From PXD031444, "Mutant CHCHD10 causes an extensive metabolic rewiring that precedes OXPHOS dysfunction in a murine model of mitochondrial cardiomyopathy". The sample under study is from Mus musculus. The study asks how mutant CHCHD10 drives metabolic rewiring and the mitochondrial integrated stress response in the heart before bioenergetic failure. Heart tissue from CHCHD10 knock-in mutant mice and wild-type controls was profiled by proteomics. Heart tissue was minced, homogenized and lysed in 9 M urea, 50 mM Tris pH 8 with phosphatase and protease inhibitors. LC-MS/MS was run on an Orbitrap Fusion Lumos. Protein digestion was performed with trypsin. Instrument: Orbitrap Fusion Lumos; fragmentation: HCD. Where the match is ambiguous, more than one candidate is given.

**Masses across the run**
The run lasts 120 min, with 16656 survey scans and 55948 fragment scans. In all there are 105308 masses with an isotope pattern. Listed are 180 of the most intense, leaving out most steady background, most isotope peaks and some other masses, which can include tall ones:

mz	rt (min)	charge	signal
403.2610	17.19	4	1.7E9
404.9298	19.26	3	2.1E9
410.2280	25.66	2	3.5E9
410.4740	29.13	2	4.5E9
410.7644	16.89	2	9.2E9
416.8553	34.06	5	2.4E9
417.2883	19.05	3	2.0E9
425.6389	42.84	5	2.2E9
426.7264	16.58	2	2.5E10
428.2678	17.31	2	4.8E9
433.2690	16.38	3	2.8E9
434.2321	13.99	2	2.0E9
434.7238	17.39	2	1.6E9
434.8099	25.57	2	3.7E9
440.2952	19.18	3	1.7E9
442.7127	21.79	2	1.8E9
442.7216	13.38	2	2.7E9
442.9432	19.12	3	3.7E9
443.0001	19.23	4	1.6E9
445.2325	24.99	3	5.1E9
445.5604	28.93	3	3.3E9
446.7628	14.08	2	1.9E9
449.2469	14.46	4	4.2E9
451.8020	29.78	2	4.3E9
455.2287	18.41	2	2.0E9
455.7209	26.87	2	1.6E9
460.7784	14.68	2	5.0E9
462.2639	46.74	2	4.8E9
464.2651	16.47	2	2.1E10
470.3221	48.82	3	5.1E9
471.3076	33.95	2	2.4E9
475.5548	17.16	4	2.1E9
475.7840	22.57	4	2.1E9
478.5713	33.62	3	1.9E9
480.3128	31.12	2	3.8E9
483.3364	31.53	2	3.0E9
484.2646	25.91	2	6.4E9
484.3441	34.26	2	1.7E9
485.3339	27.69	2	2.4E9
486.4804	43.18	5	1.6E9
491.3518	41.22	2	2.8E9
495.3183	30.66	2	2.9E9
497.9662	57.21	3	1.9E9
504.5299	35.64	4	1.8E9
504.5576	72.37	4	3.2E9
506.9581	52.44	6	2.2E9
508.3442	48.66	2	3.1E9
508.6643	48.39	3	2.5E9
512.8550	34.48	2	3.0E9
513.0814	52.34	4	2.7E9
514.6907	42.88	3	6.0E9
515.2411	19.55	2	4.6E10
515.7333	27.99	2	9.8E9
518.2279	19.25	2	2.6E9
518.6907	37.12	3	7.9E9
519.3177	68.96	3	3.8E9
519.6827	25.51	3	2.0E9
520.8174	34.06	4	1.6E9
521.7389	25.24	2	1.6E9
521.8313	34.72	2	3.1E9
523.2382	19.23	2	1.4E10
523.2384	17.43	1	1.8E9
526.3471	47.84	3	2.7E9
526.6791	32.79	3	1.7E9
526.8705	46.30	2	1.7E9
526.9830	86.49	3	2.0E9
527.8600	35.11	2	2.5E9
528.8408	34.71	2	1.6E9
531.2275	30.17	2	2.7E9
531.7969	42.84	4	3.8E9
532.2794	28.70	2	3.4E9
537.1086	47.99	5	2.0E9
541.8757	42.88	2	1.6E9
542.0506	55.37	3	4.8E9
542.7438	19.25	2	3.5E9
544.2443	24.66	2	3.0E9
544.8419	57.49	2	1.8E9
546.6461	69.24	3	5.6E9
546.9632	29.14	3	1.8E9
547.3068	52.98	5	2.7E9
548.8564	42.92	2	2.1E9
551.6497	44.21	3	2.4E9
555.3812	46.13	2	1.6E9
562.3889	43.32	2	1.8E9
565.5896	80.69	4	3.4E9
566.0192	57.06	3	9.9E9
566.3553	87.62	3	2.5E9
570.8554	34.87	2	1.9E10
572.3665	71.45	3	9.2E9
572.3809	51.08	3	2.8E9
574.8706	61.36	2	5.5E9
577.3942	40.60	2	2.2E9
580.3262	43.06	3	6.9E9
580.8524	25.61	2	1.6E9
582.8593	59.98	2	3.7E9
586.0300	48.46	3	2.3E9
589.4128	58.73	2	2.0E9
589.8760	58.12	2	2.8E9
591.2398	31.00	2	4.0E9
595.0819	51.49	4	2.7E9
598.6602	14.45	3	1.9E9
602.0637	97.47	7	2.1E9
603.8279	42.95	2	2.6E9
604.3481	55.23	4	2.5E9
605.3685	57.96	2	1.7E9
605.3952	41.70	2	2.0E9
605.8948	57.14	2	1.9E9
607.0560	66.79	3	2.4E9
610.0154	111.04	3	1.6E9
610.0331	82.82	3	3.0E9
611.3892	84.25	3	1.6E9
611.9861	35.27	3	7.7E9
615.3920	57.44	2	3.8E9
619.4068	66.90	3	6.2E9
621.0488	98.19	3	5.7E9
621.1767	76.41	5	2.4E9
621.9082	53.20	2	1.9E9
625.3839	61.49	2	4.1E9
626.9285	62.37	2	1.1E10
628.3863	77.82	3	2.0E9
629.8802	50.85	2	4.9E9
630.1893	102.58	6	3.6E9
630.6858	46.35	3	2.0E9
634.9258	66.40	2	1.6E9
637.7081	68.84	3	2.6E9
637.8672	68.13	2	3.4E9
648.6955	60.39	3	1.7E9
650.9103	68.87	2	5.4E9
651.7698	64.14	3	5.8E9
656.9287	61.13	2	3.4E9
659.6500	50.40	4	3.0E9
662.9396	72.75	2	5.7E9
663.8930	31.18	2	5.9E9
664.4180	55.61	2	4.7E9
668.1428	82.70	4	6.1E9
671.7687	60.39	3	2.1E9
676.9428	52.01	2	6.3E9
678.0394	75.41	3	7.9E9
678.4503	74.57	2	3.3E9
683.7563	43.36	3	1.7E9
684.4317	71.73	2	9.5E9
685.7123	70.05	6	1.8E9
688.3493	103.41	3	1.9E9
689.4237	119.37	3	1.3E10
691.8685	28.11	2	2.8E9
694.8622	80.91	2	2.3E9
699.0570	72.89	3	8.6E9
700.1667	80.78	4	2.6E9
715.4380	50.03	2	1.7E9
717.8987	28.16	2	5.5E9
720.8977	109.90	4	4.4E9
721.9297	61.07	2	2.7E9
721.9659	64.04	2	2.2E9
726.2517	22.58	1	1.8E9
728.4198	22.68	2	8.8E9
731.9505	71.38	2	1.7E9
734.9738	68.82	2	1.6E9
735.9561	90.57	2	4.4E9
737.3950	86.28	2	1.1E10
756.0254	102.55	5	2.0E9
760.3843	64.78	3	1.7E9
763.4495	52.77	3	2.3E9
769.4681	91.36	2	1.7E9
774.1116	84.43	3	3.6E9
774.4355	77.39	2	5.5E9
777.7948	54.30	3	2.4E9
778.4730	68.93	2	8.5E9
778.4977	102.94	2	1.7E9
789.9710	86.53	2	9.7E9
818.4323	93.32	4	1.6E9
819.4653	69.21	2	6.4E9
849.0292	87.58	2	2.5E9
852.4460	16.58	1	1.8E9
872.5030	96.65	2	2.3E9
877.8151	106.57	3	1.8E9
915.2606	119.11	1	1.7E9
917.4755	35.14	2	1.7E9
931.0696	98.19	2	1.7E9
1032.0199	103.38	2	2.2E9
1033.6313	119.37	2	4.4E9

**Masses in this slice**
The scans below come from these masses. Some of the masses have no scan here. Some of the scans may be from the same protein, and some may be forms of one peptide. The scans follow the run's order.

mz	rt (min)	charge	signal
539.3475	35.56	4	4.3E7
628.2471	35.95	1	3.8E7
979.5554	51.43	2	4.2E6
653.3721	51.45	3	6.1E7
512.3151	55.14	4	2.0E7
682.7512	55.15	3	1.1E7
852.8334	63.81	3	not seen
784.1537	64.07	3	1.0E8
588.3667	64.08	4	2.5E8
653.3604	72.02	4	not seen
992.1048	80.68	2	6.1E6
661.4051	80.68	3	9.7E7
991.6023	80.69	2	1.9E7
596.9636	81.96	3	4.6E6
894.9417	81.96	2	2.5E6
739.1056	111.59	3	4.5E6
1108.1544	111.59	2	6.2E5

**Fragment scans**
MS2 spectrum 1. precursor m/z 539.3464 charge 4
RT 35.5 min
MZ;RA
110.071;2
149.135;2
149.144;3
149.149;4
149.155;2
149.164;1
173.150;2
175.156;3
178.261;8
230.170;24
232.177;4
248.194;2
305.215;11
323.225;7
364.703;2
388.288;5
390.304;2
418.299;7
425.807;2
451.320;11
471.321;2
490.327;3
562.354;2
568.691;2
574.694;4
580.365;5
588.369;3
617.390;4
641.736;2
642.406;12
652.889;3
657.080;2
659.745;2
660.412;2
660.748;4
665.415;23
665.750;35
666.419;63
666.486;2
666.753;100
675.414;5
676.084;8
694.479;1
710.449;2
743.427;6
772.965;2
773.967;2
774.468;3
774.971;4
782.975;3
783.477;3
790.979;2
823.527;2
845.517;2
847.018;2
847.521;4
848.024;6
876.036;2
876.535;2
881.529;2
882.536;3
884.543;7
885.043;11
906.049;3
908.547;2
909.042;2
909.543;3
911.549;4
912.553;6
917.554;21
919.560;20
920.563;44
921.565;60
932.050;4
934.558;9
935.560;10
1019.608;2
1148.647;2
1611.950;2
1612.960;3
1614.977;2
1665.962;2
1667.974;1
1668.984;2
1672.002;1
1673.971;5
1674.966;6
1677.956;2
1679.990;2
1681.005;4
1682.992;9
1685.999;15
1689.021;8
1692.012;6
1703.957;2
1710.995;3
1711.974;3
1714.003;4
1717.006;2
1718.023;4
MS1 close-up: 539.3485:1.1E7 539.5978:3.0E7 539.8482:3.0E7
Rank 1: [TMTpro]-LK[TMTpro]EK[TMTpro]YEK[TMTpro]
Confidence in the match: probable
From: High mobility group protein B1 (Hmgb1, P63158) (or a close relative)
Marked peaks: whole tag at 305.215 | a1 at 390.304 | b1 at 418.299 | b2^2 at 425.807 | y1 at 451.320 | b4^3 at 471.321 | b3^2 at 490.327 | y2-H2O at 562.354 | b6^3 at 568.691 | y2 at 580.365 | y4^2 at 588.369 | y5^2 at 652.889 | y3 at 743.427

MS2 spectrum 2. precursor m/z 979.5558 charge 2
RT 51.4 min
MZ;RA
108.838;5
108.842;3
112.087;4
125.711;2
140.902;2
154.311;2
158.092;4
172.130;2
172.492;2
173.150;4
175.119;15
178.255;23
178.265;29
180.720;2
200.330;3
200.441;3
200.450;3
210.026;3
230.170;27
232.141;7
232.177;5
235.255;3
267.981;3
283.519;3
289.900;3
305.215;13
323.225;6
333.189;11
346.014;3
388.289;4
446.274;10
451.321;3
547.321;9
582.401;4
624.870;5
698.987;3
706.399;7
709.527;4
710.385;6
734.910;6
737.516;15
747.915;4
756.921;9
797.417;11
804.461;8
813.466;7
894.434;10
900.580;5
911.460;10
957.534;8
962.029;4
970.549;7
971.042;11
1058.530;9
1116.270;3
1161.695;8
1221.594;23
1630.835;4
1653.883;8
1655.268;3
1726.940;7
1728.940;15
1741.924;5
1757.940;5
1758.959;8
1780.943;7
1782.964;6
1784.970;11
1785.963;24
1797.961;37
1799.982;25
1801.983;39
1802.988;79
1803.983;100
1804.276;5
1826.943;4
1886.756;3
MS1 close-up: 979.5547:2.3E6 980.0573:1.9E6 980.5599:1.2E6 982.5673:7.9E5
Rank 1: [TMTpro]-K[TMTpro]YFNSYTLTGR
Confidence in the match: confident
From: ATP synthase F(0) complex subunit k, mitochondrial (Atp5mk, Q78IK2)
Marked peaks: immonium R-NH3 at 112.087 | y1-NH3 at 158.092 | y1 at 175.119 | y2 at 232.141 | whole tag at 305.215 | y3 at 333.189 | y4 at 446.274 | y5 at 547.321 | b5^2 at 624.870 | b6^2 at 706.399 | a1 at 709.527 | y6 at 710.385 | b1 at 737.516 | b7-H2O^2 at 747.915 | b7^2 at 756.921 | y7 at 797.417 | b8-H2O^2 at 804.461 | b8^2 at 813.466 | y8-NH3 at 894.434 | b2 at 900.580 | y8 at 911.460 | precursor-H2O^2 at 970.549 | precursor-NH3^2 at 971.042 | y9 at 1058.530 | b4 at 1161.695 | y10 at 1221.594

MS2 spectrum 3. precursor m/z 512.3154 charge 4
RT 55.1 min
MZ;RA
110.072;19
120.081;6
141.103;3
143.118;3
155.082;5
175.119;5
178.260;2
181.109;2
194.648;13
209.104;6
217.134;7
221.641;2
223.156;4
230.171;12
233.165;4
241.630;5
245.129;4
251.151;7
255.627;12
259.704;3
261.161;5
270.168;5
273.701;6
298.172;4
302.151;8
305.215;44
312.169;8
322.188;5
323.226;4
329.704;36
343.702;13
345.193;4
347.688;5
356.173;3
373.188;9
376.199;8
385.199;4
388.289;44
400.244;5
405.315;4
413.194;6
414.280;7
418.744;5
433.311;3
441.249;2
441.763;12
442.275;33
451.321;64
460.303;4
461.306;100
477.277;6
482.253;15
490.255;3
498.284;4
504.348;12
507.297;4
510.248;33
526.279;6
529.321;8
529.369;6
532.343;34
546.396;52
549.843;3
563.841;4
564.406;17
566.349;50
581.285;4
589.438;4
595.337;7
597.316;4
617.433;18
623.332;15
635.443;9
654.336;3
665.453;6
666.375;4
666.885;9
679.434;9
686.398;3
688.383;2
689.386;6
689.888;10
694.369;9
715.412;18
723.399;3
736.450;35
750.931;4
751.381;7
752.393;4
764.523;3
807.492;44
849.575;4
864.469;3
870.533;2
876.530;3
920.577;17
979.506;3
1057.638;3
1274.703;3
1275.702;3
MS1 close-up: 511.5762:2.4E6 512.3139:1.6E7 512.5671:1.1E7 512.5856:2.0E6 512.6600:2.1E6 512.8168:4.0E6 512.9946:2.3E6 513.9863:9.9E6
Rank 1: IK[TMTpro]APGFAHLAGLDK[TMTpro]
Confidence in the match: confident
From: NADH dehydrogenase [ubiquinone] iron-sulfur protein 2, mitochondrial (Ndufs2, Q91WD5)
Marked peaks: immonium H at 110.072 | immonium F at 120.081 | b2^2 at 273.701 | internal-PGF at 302.151 | whole tag at 305.215 | internal-AHL at 322.188 | internal-FAH at 356.173 | internal-APGF at 373.188 | internal-GFAH at 413.194 | y1-H2O at 433.311 | y1 at 451.321 | y11^3 at 477.277 | internal-PGFAH at 510.248 | y7^2 at 529.321 | b2-NH3 at 529.369 | b2 at 546.396 | b8^2 at 563.841 | y2 at 566.349 | a3 at 589.438 | b3 at 617.433 | internal-PGFAHL at 623.332 | y10^2 at 666.885 | y3 at 679.434 | y11^2 at 715.412 | y4 at 736.450 | y12^2 at 750.931 | y5 at 807.492 | y6 at 920.577 | y7 at 1057.638

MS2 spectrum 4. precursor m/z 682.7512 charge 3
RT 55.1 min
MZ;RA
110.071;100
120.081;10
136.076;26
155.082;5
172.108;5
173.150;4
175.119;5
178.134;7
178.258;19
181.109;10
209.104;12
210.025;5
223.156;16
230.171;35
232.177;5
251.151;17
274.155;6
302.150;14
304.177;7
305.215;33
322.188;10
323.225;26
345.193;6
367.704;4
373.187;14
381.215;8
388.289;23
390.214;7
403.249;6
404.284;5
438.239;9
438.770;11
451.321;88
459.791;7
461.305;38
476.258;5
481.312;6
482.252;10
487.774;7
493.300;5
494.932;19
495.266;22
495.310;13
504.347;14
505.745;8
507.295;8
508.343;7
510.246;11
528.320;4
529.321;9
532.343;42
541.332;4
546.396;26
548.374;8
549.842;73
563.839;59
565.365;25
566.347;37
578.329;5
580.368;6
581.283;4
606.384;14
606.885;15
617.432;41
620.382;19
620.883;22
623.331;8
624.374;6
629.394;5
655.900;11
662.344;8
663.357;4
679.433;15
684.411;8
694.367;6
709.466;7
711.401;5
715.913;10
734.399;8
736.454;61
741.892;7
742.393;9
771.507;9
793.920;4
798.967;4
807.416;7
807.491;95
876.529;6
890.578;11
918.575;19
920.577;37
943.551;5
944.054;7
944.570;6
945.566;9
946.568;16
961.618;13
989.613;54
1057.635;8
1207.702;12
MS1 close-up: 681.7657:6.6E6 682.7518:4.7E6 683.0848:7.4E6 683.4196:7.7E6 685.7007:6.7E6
The same neutral mass as scan 3, in a different charge state and at about the same time. Shared peaks include that scan's y1, y2, y3, y4, y5, y6, y7 and y7^2.
Rank 1: IK[TMTpro]APGFAHLAGLDK[TMTpro]
Confidence in the match: confident
From: NADH dehydrogenase [ubiquinone] iron-sulfur protein 2, mitochondrial (Ndufs2, Q91WD5)
Marked peaks: immonium H at 110.071 | immonium F at 120.081 | internal-PG at 155.082 | internal-AH-CO at 181.109 | internal-AH at 209.104 | internal-HL-CO at 223.156 | internal-HL at 251.151 | internal-PGF at 302.150 | whole tag at 305.215 | internal-AHL at 322.188 | internal-APGF at 373.187 | y1 at 451.321 | b6^2 at 459.791 | b7^2 at 495.310 | internal-K[TMTpro]A at 504.347 | internal-PGFAH at 510.246 | y7^2 at 529.321 | b2 at 546.396 | b8^2 at 563.839 | y2 at 566.347 | b3 at 617.432 | b9^2 at 620.382 | b9^2+i at 620.883 | internal-PGFAHL at 623.331 | b10^2 at 655.900 | y3 at 679.433 | b11^2 at 684.411 | y4 at 736.454 | b5 at 771.507 | y5 at 807.491 | a6 at 890.578 | b6 at 918.575 | y6 at 920.577 | a7 at 961.618 | b7 at 989.613 | y7 at 1057.635

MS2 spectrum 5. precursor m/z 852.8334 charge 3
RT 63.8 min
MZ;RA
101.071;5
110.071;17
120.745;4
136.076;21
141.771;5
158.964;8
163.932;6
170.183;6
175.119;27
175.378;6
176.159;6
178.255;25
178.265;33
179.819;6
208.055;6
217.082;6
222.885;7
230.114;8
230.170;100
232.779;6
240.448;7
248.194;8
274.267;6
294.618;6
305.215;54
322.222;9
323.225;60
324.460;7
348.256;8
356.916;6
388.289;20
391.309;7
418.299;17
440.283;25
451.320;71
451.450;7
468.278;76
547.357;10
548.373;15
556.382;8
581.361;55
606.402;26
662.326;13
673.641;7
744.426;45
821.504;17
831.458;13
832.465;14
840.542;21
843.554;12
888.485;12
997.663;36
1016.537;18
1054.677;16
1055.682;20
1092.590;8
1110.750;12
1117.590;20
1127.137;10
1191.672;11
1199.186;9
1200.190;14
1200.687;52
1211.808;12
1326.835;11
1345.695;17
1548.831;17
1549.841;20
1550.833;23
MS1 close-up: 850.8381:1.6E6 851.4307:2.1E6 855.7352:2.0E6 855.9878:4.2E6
Rank 1: [TMTpro]-YLYSGQTLDTLGGK[TMTpro]K[TMTpro]
Confidence in the match: confident
From: Transforming growth factor-beta-induced protein ig-h3 (Tgfbi, P82198)
Marked peaks: immonium Q at 101.071 | immonium Y at 136.076 | whole tag at 305.215 | a1 at 440.283 | y1 at 451.320 | b1 at 468.278 | internal-GGK[TMTpro] at 547.357 | b2 at 581.361 | y6^2 at 606.402 | b3 at 744.426 | b4 at 831.458 | b4+i at 832.465 | b5 at 888.485 | y4 at 997.663 | b6 at 1016.537 | y5 at 1110.750 | b7 at 1117.590 | y6 at 1211.808 | y7 at 1326.835 | b9 at 1345.695

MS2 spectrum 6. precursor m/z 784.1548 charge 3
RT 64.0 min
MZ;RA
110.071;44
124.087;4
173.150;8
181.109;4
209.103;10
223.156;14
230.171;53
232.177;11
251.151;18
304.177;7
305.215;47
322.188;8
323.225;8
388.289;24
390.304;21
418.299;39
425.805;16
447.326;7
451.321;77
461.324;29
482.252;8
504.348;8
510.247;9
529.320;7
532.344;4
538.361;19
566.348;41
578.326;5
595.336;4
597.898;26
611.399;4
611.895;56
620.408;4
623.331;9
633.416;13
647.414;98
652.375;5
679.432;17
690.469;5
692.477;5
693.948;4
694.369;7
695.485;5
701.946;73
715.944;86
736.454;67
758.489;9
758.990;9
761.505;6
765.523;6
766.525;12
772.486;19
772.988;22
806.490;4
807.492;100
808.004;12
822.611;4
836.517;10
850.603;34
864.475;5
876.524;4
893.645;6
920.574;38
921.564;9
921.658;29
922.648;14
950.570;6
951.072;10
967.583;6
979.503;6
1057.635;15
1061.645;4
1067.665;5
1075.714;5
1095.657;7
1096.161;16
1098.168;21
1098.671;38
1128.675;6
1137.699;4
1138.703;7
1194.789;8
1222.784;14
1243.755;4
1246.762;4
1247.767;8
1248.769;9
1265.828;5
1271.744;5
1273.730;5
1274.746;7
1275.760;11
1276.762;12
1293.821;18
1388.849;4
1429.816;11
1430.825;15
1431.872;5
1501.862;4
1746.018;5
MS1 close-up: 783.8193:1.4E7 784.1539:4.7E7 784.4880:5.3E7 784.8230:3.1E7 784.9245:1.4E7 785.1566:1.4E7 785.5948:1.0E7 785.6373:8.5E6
Against scan 3, this peptide measures about 304.21 Da heavier. Shared peaks include that scan's y1, y2, y3, y4, y5, y6, y7 and y7^2. Shifted by that mass, divided by the ion's charge: scan 3's b2 to 850.603, b2^2 to 425.805, b8^2 to 715.944.
Rank 1: [TMTpro]-IK[TMTpro]APGFAHLAGLDK[TMTpro]
Confidence in the match: confident
From: NADH dehydrogenase [ubiquinone] iron-sulfur protein 2, mitochondrial (Ndufs2, Q91WD5)
Marked peaks: immonium H at 110.071 | internal-AH-CO at 181.109 | internal-AH at 209.103 | internal-HL-CO at 223.156 | internal-HL at 251.151 | whole tag at 305.215 | internal-AHL at 322.188 | a1 at 390.304 | b1 at 418.299 | b2^2 at 425.805 | y1 at 451.321 | b3^2 at 461.324 | internal-K[TMTpro]A at 504.348 | internal-PGFAH at 510.247 | y7^2 at 529.320 | b5^2 at 538.361 | y2 at 566.348 | b6^2 at 611.895 | internal-PGFAHL at 623.331 | b7^2 at 647.414 | y3 at 679.432 | b8^2 at 715.944 | y4 at 736.454 | b9^2 at 772.486 | b9^2+i at 772.988 | y5 at 807.492 | b10^2 at 808.004 | a2 at 822.611 | b11^2 at 836.517 | b2 at 850.603 | a3 at 893.645 | y6 at 920.574 | b13^2 at 950.570 | b13^2+i at 951.072 | y7 at 1057.635 | b5 at 1075.714 | y8 at 1128.675 | a6 at 1194.789 | b6 at 1222.784 | a7 at 1265.828 | b7 at 1293.821 | y11 at 1429.816 | y11+i at 1430.825

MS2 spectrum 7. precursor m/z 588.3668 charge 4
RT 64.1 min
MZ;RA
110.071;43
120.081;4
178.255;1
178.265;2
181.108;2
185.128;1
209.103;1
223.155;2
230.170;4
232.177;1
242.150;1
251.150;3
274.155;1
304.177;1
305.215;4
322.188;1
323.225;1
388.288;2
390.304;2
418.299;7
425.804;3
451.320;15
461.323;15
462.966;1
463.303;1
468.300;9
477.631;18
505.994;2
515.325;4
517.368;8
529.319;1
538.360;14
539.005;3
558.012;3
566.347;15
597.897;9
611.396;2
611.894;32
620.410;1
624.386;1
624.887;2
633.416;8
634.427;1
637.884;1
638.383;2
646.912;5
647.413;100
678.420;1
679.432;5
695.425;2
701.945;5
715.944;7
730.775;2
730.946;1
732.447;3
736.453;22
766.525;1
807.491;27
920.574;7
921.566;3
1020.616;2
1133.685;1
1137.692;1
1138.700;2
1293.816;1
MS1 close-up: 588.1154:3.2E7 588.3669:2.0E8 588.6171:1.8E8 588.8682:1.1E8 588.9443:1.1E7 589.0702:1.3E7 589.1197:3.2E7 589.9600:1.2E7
The same neutral mass as scan 6, at another charge and at about the same time. The peaks in common include that scan's b8^2, y1, y2, y3, y4, y5, y6 and y7^2.
Rank 1: [TMTpro]-IK[TMTpro]APGFAHLAGLDK[TMTpro]
Confidence in the match: confident
From: NADH dehydrogenase [ubiquinone] iron-sulfur protein 2, mitochondrial (Ndufs2, Q91WD5)
Marked peaks: immonium H at 110.071 | immonium F at 120.081 | internal-AH-CO at 181.108 | internal-LA at 185.128 | internal-AH at 209.103 | internal-HL-CO at 223.155 | internal-LAG at 242.150 | internal-HL at 251.150 | whole tag at 305.215 | internal-AHL at 322.188 | a1 at 390.304 | b1 at 418.299 | b2^2 at 425.804 | y1 at 451.320 | b3^2 at 461.323 | b8^3 at 477.631 | b9^3 at 515.325 | y7^2 at 529.319 | b5^2 at 538.360 | b10^3 at 539.005 | b11^3 at 558.012 | y2 at 566.347 | b6^2 at 611.894 | b7^2 at 647.413 | y3 at 679.432 | b8^2 at 715.944 | y4 at 736.453 | y5 at 807.491 | y6 at 920.574 | b7 at 1293.816

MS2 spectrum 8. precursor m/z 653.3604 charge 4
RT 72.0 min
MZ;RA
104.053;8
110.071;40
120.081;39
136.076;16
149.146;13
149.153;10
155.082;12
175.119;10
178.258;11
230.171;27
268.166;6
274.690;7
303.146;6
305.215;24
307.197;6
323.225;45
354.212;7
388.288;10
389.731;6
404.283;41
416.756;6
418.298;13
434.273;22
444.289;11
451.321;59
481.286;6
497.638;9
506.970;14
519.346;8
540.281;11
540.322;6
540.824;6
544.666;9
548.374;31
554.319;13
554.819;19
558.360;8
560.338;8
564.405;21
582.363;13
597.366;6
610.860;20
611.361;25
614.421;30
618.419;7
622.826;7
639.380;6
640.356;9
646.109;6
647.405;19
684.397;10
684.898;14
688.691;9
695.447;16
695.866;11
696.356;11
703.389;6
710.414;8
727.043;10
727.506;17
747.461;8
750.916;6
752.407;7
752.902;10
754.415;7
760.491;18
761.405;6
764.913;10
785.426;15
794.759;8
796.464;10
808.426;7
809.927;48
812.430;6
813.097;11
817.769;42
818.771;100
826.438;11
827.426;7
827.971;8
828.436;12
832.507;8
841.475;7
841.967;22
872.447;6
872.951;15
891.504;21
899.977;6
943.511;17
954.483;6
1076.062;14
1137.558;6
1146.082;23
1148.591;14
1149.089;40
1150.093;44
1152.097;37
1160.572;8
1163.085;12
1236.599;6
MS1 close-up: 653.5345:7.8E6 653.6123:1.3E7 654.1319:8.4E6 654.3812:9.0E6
Rank 1: [TMTpro]-RPPSAFFLFC[Carbamidomethyl]SEYRPK[TMTpro]
Confidence in the match: probable
From: High mobility group protein B1 (Hmgb1, P63158)
Marked peaks: immonium F at 120.081 | immonium Y at 136.076 | y2^2 at 274.690 | whole tag at 305.215 | y4^2 at 434.273 | y1 at 451.321 | y2 at 548.374 | b7^2 at 554.319 | b8^2 at 610.860 | b8^2+i at 611.361 | b9^2 at 684.397 | b9^2+i at 684.898 | y8^2 at 695.866 | y9^2 at 752.407 | y9^2+i at 752.902 | b5-NH3 at 796.464 | b12^2 at 872.447

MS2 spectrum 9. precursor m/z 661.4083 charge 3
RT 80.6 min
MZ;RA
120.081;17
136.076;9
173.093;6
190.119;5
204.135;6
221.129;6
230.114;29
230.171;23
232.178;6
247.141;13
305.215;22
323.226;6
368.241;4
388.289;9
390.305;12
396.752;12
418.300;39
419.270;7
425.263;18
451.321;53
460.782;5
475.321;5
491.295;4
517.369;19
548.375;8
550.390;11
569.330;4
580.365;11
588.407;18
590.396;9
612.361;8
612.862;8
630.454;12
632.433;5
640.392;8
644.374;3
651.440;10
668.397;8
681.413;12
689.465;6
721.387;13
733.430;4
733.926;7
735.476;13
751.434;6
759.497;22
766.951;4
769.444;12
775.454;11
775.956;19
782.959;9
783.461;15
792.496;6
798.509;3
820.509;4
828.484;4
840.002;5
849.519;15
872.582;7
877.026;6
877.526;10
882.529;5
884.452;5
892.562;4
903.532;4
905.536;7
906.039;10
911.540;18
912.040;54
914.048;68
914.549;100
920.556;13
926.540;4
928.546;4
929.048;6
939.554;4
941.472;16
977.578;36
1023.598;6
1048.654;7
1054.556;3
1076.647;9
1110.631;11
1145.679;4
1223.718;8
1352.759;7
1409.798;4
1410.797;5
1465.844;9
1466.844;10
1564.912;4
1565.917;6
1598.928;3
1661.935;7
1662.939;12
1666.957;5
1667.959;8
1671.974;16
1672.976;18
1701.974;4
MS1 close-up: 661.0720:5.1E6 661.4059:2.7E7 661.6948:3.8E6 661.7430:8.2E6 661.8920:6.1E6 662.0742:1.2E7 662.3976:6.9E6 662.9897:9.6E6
Rank 1: [TMTpro]-LVLELSGEMVRK[TMTpro]
Confidence in the match: probable
From: NADH dehydrogenase [ubiquinone] iron-sulfur protein 2, mitochondrial (Ndufs2, Q91WD5)
Marked peaks: whole tag at 305.215 | a1 at 390.305 | b1 at 418.300 | y4^2 at 419.270 | y1 at 451.321 | b2 at 517.369 | y2-NH3 at 590.396 | y8^2 at 612.361 | y8^2+i at 612.862 | b3 at 630.454 | y3-NH3 at 689.465 | y10^2 at 733.430 | y10^2+i at 733.926 | b4 at 759.497 | y11^2 at 782.959 | y11^2+i at 783.461 | y4-NH3 at 820.509 | b5 at 872.582 | y6 at 1023.598 | y7 at 1110.631 | b8 at 1145.679 | y8 at 1223.718 | y9 at 1352.759 | y10 at 1465.844 | y10+i at 1466.844 | y11 at 1564.912 | y11+i at 1565.917
Probable second peptide in the scan: [TMTpro]-YTVTLGGTSFTVK[TMTpro] (3+, m/z 661.39): y2 at 550.390 | b2 at 569.330 | y3 at 651.440 | b3 at 668.397 | b4 at 769.444 | y4 at 798.509 | b5 at 882.529 | b6 at 939.554

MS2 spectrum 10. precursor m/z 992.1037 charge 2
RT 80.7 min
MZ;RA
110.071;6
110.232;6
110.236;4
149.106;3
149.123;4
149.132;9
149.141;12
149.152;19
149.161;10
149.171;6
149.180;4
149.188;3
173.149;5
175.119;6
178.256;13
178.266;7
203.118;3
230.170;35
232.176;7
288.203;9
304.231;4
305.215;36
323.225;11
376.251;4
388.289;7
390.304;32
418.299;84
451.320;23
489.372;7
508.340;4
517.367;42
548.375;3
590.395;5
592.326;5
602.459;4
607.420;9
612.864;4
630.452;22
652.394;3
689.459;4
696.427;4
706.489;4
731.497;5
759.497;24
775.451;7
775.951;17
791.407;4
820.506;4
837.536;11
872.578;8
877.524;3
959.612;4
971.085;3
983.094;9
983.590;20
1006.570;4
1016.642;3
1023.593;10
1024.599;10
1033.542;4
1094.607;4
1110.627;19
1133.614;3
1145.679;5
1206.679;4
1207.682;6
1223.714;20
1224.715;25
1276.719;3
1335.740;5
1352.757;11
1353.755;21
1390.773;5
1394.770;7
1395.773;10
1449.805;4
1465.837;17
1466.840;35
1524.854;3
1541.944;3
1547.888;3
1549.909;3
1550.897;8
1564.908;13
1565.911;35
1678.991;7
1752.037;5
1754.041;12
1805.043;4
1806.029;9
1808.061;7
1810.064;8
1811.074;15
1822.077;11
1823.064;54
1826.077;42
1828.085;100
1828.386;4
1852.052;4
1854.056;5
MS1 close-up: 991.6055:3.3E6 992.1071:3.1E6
Rank 1: [TMTpro]-LVLELSGEMVRK[TMTpro] selected as M+1
Confidence in the match: confident
From: NADH dehydrogenase [ubiquinone] iron-sulfur protein 2, mitochondrial (Ndufs2, Q91WD5)
Marked peaks: whole tag at 305.215 | a1 at 390.304 | b1 at 418.299 | y1 at 451.320 | a2 at 489.372 | b2 at 517.367 | y2-NH3 at 590.395 | a3 at 602.459 | y2 at 607.420 | b3 at 630.452 | y3-NH3 at 689.459 | y3 at 706.489 | a4 at 731.497 | b4 at 759.497 | y4-NH3 at 820.506 | y4 at 837.536 | b5 at 872.578 | b6 at 959.612 | precursor-NH3^2 at 983.094 | precursor-NH3^2+i at 983.590 | y6-NH3 at 1006.570 | b7 at 1016.642 | y6 at 1023.593 | y6+i at 1024.599 | y7 at 1110.627 | b8 at 1145.679 | y8-NH3 at 1206.679 | y8-NH3+i at 1207.682 | y8 at 1223.714 | y8+i at 1224.715 | b9 at 1276.719 | y9-NH3 at 1335.740 | y9 at 1352.757 | y9+i at 1353.755 | y10 at 1465.837 | y10+i at 1466.840 | y11-NH3 at 1547.888 | y11 at 1564.908 | y11+i at 1565.911

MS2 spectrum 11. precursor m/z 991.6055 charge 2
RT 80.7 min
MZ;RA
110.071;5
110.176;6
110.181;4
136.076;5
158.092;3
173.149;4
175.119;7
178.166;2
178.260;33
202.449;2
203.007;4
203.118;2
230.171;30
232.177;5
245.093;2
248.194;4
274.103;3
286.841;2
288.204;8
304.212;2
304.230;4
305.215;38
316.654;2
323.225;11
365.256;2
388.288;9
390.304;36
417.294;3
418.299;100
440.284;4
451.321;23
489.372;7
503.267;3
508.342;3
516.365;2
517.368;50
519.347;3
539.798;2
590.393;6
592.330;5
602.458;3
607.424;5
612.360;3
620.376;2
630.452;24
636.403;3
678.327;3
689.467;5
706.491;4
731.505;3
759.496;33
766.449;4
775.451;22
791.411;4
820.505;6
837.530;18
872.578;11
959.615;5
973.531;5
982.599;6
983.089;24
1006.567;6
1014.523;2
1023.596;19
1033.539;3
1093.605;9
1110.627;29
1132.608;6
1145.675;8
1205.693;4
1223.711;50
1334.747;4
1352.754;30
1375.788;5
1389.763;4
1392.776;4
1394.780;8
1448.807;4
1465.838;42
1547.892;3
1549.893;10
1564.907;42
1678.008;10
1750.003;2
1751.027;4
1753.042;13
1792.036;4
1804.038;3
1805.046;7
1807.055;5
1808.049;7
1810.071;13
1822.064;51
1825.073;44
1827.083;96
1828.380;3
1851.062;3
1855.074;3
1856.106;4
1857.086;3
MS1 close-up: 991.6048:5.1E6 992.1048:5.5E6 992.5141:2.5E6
Same neutral mass as scan 9, in a different charge state and at about the same time. Recurring here: that scan's y1, y6, y7, y8, y8^2, y9, y10 and y11.
Rank 1: [TMTpro]-LVLELSGEMVRK[TMTpro]
Confidence in the match: confident
From: NADH dehydrogenase [ubiquinone] iron-sulfur protein 2, mitochondrial (Ndufs2, Q91WD5)
Marked peaks: internal-SGE at 274.103 | whole tag at 305.215 | a1 at 390.304 | b1 at 418.299 | y1 at 451.321 | a2 at 489.372 | b2 at 517.368 | y2-NH3 at 590.393 | a3 at 602.458 | y2 at 607.424 | y8^2 at 612.360 | b3 at 630.452 | y3-NH3 at 689.467 | y3 at 706.491 | a4 at 731.505 | b4 at 759.496 | b11^2 at 766.449 | y4-NH3 at 820.505 | y4 at 837.530 | b5 at 872.578 | b6 at 959.615 | precursor-H2O^2 at 982.599 | precursor-NH3^2 at 983.089 | y6-NH3 at 1006.567 | y6 at 1023.596 | y7-NH3 at 1093.605 | y7 at 1110.627 | b8 at 1145.675 | y8-H2O at 1205.693 | y8 at 1223.711 | y9-H2O at 1334.747 | y9 at 1352.754 | b10 at 1375.788 | y10-NH3 at 1448.807 | y10 at 1465.838 | y11-NH3 at 1547.892 | y11 at 1564.907

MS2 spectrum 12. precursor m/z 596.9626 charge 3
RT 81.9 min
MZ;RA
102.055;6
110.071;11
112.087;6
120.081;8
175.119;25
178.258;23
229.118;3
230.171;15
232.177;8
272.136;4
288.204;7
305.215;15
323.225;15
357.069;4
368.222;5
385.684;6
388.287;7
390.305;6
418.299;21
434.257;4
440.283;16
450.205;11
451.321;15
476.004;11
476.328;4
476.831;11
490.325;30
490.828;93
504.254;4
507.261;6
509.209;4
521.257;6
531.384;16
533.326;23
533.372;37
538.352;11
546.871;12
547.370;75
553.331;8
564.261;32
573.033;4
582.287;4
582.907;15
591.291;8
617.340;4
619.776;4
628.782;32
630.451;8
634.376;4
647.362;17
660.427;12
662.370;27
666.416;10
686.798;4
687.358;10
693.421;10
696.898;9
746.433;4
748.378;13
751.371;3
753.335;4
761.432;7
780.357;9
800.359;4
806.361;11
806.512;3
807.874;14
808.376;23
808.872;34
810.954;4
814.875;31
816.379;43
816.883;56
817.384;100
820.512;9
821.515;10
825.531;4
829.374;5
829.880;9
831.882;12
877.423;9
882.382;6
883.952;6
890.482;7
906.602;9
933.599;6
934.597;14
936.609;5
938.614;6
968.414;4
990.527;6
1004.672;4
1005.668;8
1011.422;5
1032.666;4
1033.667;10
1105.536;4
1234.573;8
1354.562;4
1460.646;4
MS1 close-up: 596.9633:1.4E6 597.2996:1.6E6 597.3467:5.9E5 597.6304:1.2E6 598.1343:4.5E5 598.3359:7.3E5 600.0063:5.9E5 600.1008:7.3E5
Rank 1: [TMTpro]-IDEVEEMLTNNR and a sodium ion in place of a proton (+21.982 Da), position not fixed by the fragments
Confidence in the match: probable
From: NADH dehydrogenase [ubiquinone] iron-sulfur protein 2, mitochondrial (Ndufs2, Q91WD5)
Marked peaks: immonium E at 102.055 | immonium R-NH3 at 112.087 | y1 at 175.119 | y2-NH3 at 272.136 | whole tag at 305.215 | a1 at 390.305 | b1 at 418.299 | y7^2 at 450.205 | y4 at 504.254 | b2 at 533.326 | y9^2 at 564.261 | precursor-NH3^3 at 591.291 | y5 at 617.340 | y10-H2O^2 at 619.776 | y10^2 at 628.782 | a3 at 634.376 | b3 at 662.370 | y6 at 748.378 | b4 at 761.432 | y7-NH3 at 882.382 | b5 at 890.482 | y8-NH3 at 1011.422 | y11-NH3 at 1354.562

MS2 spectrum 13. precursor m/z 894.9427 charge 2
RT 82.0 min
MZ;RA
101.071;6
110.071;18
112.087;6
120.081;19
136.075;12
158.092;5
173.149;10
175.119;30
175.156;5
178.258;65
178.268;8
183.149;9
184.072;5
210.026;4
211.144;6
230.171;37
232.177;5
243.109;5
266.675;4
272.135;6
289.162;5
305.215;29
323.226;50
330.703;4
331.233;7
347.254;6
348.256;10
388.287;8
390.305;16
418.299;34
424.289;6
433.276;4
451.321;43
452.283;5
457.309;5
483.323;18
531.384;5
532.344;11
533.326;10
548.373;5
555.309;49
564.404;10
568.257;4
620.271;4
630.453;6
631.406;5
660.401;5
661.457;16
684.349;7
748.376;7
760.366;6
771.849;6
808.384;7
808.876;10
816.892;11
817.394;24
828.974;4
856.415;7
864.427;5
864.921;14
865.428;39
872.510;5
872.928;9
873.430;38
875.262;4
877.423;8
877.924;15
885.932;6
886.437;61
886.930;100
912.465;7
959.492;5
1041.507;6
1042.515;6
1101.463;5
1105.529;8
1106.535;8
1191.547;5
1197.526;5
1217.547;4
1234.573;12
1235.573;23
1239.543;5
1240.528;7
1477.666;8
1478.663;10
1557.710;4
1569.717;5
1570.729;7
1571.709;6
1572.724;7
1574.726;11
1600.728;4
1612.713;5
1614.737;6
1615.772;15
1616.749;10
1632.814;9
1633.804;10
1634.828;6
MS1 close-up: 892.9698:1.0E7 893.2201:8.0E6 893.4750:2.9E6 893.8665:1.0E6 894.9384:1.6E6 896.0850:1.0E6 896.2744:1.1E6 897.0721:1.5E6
The same neutral mass as scan 12, in a different charge state and at about the same time. A modification may sit on another residue here, which would move the fragments between the two sites. The peaks in common include scan 12's b1, y1 and y6.
Rank 1: [TMTpro]-IDEVEEMLTNNR and a sodium ion in place of a proton (+21.982 Da), position not fixed by the fragments
Confidence in the match: probable
From: NADH dehydrogenase [ubiquinone] iron-sulfur protein 2, mitochondrial (Ndufs2, Q91WD5)
Marked peaks: immonium R-NH3 at 112.087 | y1-NH3 at 158.092 | y1 at 175.119 | y2-NH3 at 272.135 | y2 at 289.162 | whole tag at 305.215 | a1 at 390.305 | b1 at 418.299 | b2 at 555.309 | b3 at 684.349 | y6 at 748.376 | y7 at 877.423 | precursor-H2O^2 at 885.932 | precursor-NH3^2 at 886.437 | b5 at 912.465 | b6 at 1041.507 | b6+i at 1042.515 | y9 at 1105.529 | y9+i at 1106.535 | y10-NH3 at 1217.547 | y10 at 1234.573

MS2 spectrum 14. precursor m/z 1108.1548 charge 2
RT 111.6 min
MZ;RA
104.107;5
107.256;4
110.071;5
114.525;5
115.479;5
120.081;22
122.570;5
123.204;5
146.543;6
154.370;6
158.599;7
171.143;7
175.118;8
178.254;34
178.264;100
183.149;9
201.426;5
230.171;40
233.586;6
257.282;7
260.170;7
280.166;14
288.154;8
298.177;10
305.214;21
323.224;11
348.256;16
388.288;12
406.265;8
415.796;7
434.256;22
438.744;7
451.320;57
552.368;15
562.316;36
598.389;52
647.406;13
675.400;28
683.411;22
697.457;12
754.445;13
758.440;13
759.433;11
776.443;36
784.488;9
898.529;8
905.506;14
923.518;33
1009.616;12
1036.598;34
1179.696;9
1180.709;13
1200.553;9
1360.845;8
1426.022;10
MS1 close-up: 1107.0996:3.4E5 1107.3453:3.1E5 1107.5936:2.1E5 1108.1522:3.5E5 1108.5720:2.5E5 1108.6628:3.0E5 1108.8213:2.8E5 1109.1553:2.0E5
Rank 1: [TMTpro]-EQLTFLAPLNSVFK[TMTpro]
Confidence in the match: confident
From: Transforming growth factor-beta-induced protein ig-h3 (Tgfbi, P82198)
Marked peaks: immonium F at 120.081 | whole tag at 305.214 | a1 at 406.265 | b1 at 434.256 | y1 at 451.320 | b2 at 562.316 | y2 at 598.389 | a3 at 647.406 | b3 at 675.400 | y3 at 697.457 | b4-H2O at 758.440 | b4 at 776.443 | y4 at 784.488 | y5 at 898.529 | b5-H2O at 905.506 | b5 at 923.518 | b6 at 1036.598 | y8 at 1179.696

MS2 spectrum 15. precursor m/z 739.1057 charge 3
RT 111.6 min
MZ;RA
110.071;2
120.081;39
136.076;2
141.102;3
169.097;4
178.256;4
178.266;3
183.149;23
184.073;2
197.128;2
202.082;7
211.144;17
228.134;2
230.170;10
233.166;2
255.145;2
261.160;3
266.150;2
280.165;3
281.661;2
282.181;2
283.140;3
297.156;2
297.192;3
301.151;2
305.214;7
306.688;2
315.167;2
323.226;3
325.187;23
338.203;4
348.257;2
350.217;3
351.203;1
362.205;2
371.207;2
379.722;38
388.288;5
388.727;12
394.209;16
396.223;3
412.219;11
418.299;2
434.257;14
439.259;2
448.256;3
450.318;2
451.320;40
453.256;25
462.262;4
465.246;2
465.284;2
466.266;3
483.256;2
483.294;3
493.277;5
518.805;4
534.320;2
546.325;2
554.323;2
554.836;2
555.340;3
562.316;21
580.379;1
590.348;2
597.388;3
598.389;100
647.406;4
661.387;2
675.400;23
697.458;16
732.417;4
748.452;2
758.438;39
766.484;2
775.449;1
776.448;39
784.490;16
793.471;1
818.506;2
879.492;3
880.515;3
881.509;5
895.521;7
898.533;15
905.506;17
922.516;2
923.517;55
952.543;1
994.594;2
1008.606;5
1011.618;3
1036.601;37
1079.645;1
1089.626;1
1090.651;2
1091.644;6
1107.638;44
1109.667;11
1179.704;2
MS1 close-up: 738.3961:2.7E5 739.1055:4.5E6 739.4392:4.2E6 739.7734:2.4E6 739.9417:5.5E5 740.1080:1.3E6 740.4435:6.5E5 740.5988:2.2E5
Same neutral mass as scan 14, at another charge and at about the same time. Shared peaks include scan 14's b5, b6, y1, y2, y3, y4, y5 and y8.
Rank 1: [TMTpro]-EQLTFLAPLNSVFK[TMTpro]
Confidence in the match: confident
From: Transforming growth factor-beta-induced protein ig-h3 (Tgfbi, P82198)
Marked peaks: immonium F at 120.081 | internal-AP-CO at 141.102 | internal-AP at 169.097 | internal-PL-CO at 183.149 | internal-NS-H2O at 184.073 | internal-NS at 202.082 | internal-PL at 211.144 | internal-LN at 228.134 | internal-FL-CO at 233.166 | internal-FL at 261.160 | internal-LAP at 282.181 | internal-NSV-H2O at 283.140 | internal-LNS-H2O at 297.156 | internal-NSV at 301.151 | whole tag at 305.214 | internal-LNS at 315.167 | internal-PLN at 325.187 | internal-LTF at 362.205 | internal-APLN at 396.223 | internal-PLNS at 412.219 | b1 at 434.257 | y1 at 451.320 | a2 at 534.320 | y7-NH3^2 at 546.325 | y7^2 at 554.836 | y7^2+i at 555.340 | b2 at 562.316 | y2-H2O at 580.379 | y2 at 598.389 | a3 at 647.406 | b3 at 675.400 | y3 at 697.458 | a4 at 748.452 | b4-H2O at 758.438 | y4-H2O at 766.484 | b4 at 776.448 | y4 at 784.490 | y5-H2O at 880.515 | y5-NH3 at 881.509 | a5 at 895.521 | y5 at 898.533 | b5-H2O at 905.506 | b5 at 923.517 | y6-NH3 at 994.594 | a6 at 1008.606 | y6 at 1011.618 | b6 at 1036.601 | a7 at 1079.645 | b7-H2O at 1089.626 | y7-H2O at 1090.651 | y7-NH3 at 1091.644 | b7 at 1107.638 | y8 at 1179.704

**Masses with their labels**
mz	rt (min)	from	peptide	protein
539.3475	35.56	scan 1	[TMTpro]-LK[TMTpro]EK[TMTpro]YEK[TMTpro]	Hmgb1 (or a close relative)
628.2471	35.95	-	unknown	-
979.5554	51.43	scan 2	[TMTpro]-K[TMTpro]YFNSYTLTGR	Atp5mk
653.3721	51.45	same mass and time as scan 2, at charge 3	[TMTpro]-K[TMTpro]YFNSYTLTGR	Atp5mk
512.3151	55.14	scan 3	IK[TMTpro]APGFAHLAGLDK[TMTpro]	Ndufs2
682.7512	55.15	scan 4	IK[TMTpro]APGFAHLAGLDK[TMTpro]	Ndufs2
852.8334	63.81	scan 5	[TMTpro]-YLYSGQTLDTLGGK[TMTpro]K[TMTpro]	Tgfbi
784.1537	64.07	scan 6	[TMTpro]-IK[TMTpro]APGFAHLAGLDK[TMTpro]	Ndufs2
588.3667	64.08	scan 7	[TMTpro]-IK[TMTpro]APGFAHLAGLDK[TMTpro]	Ndufs2
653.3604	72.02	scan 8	[TMTpro]-RPPSAFFLFC[Carbamidomethyl]SEYRPK[TMTpro]	Hmgb1
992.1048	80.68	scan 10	[TMTpro]-LVLELSGEMVRK[TMTpro] selected as M+1	Ndufs2
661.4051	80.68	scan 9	[TMTpro]-LVLELSGEMVRK[TMTpro]	Ndufs2
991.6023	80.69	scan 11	[TMTpro]-LVLELSGEMVRK[TMTpro]	Ndufs2
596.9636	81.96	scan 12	[TMTpro]-IDEVEEMLTNNR plus a sodium ion in place of a proton (+21.982 Da), site not determined	Ndufs2
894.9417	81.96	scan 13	[TMTpro]-IDEVEEMLTNNR and a sodium ion in place of a proton (+21.982 Da), position not fixed by the fragments	Ndufs2
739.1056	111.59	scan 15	[TMTpro]-EQLTFLAPLNSVFK[TMTpro]	Tgfbi
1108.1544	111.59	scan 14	[TMTpro]-EQLTFLAPLNSVFK[TMTpro]	Tgfbi

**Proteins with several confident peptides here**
- Scans 1 and 8: 2 peptides of High mobility group protein B1 (Hmgb1, P63158). These scans cover residues 97-112 and 151-157 of its 215 residues. 1 of the peptides could also come from a close relative.
- Scans 3, 4, 6, 7, 9, 10, 11, 12 and 13: 3 peptides of NADH dehydrogenase [ubiquinone] iron-sulfur protein 2, mitochondrial (Ndufs2, Q91WD5). These scans cover residues 97-108, 255-266 and 424-437 of its 463 residues.
- Scans 5, 14 and 15: 2 peptides of Transforming growth factor-beta-induced protein ig-h3 (Tgfbi, P82198). These scans cover residues 408-421 and 448-462 of its 683 residues.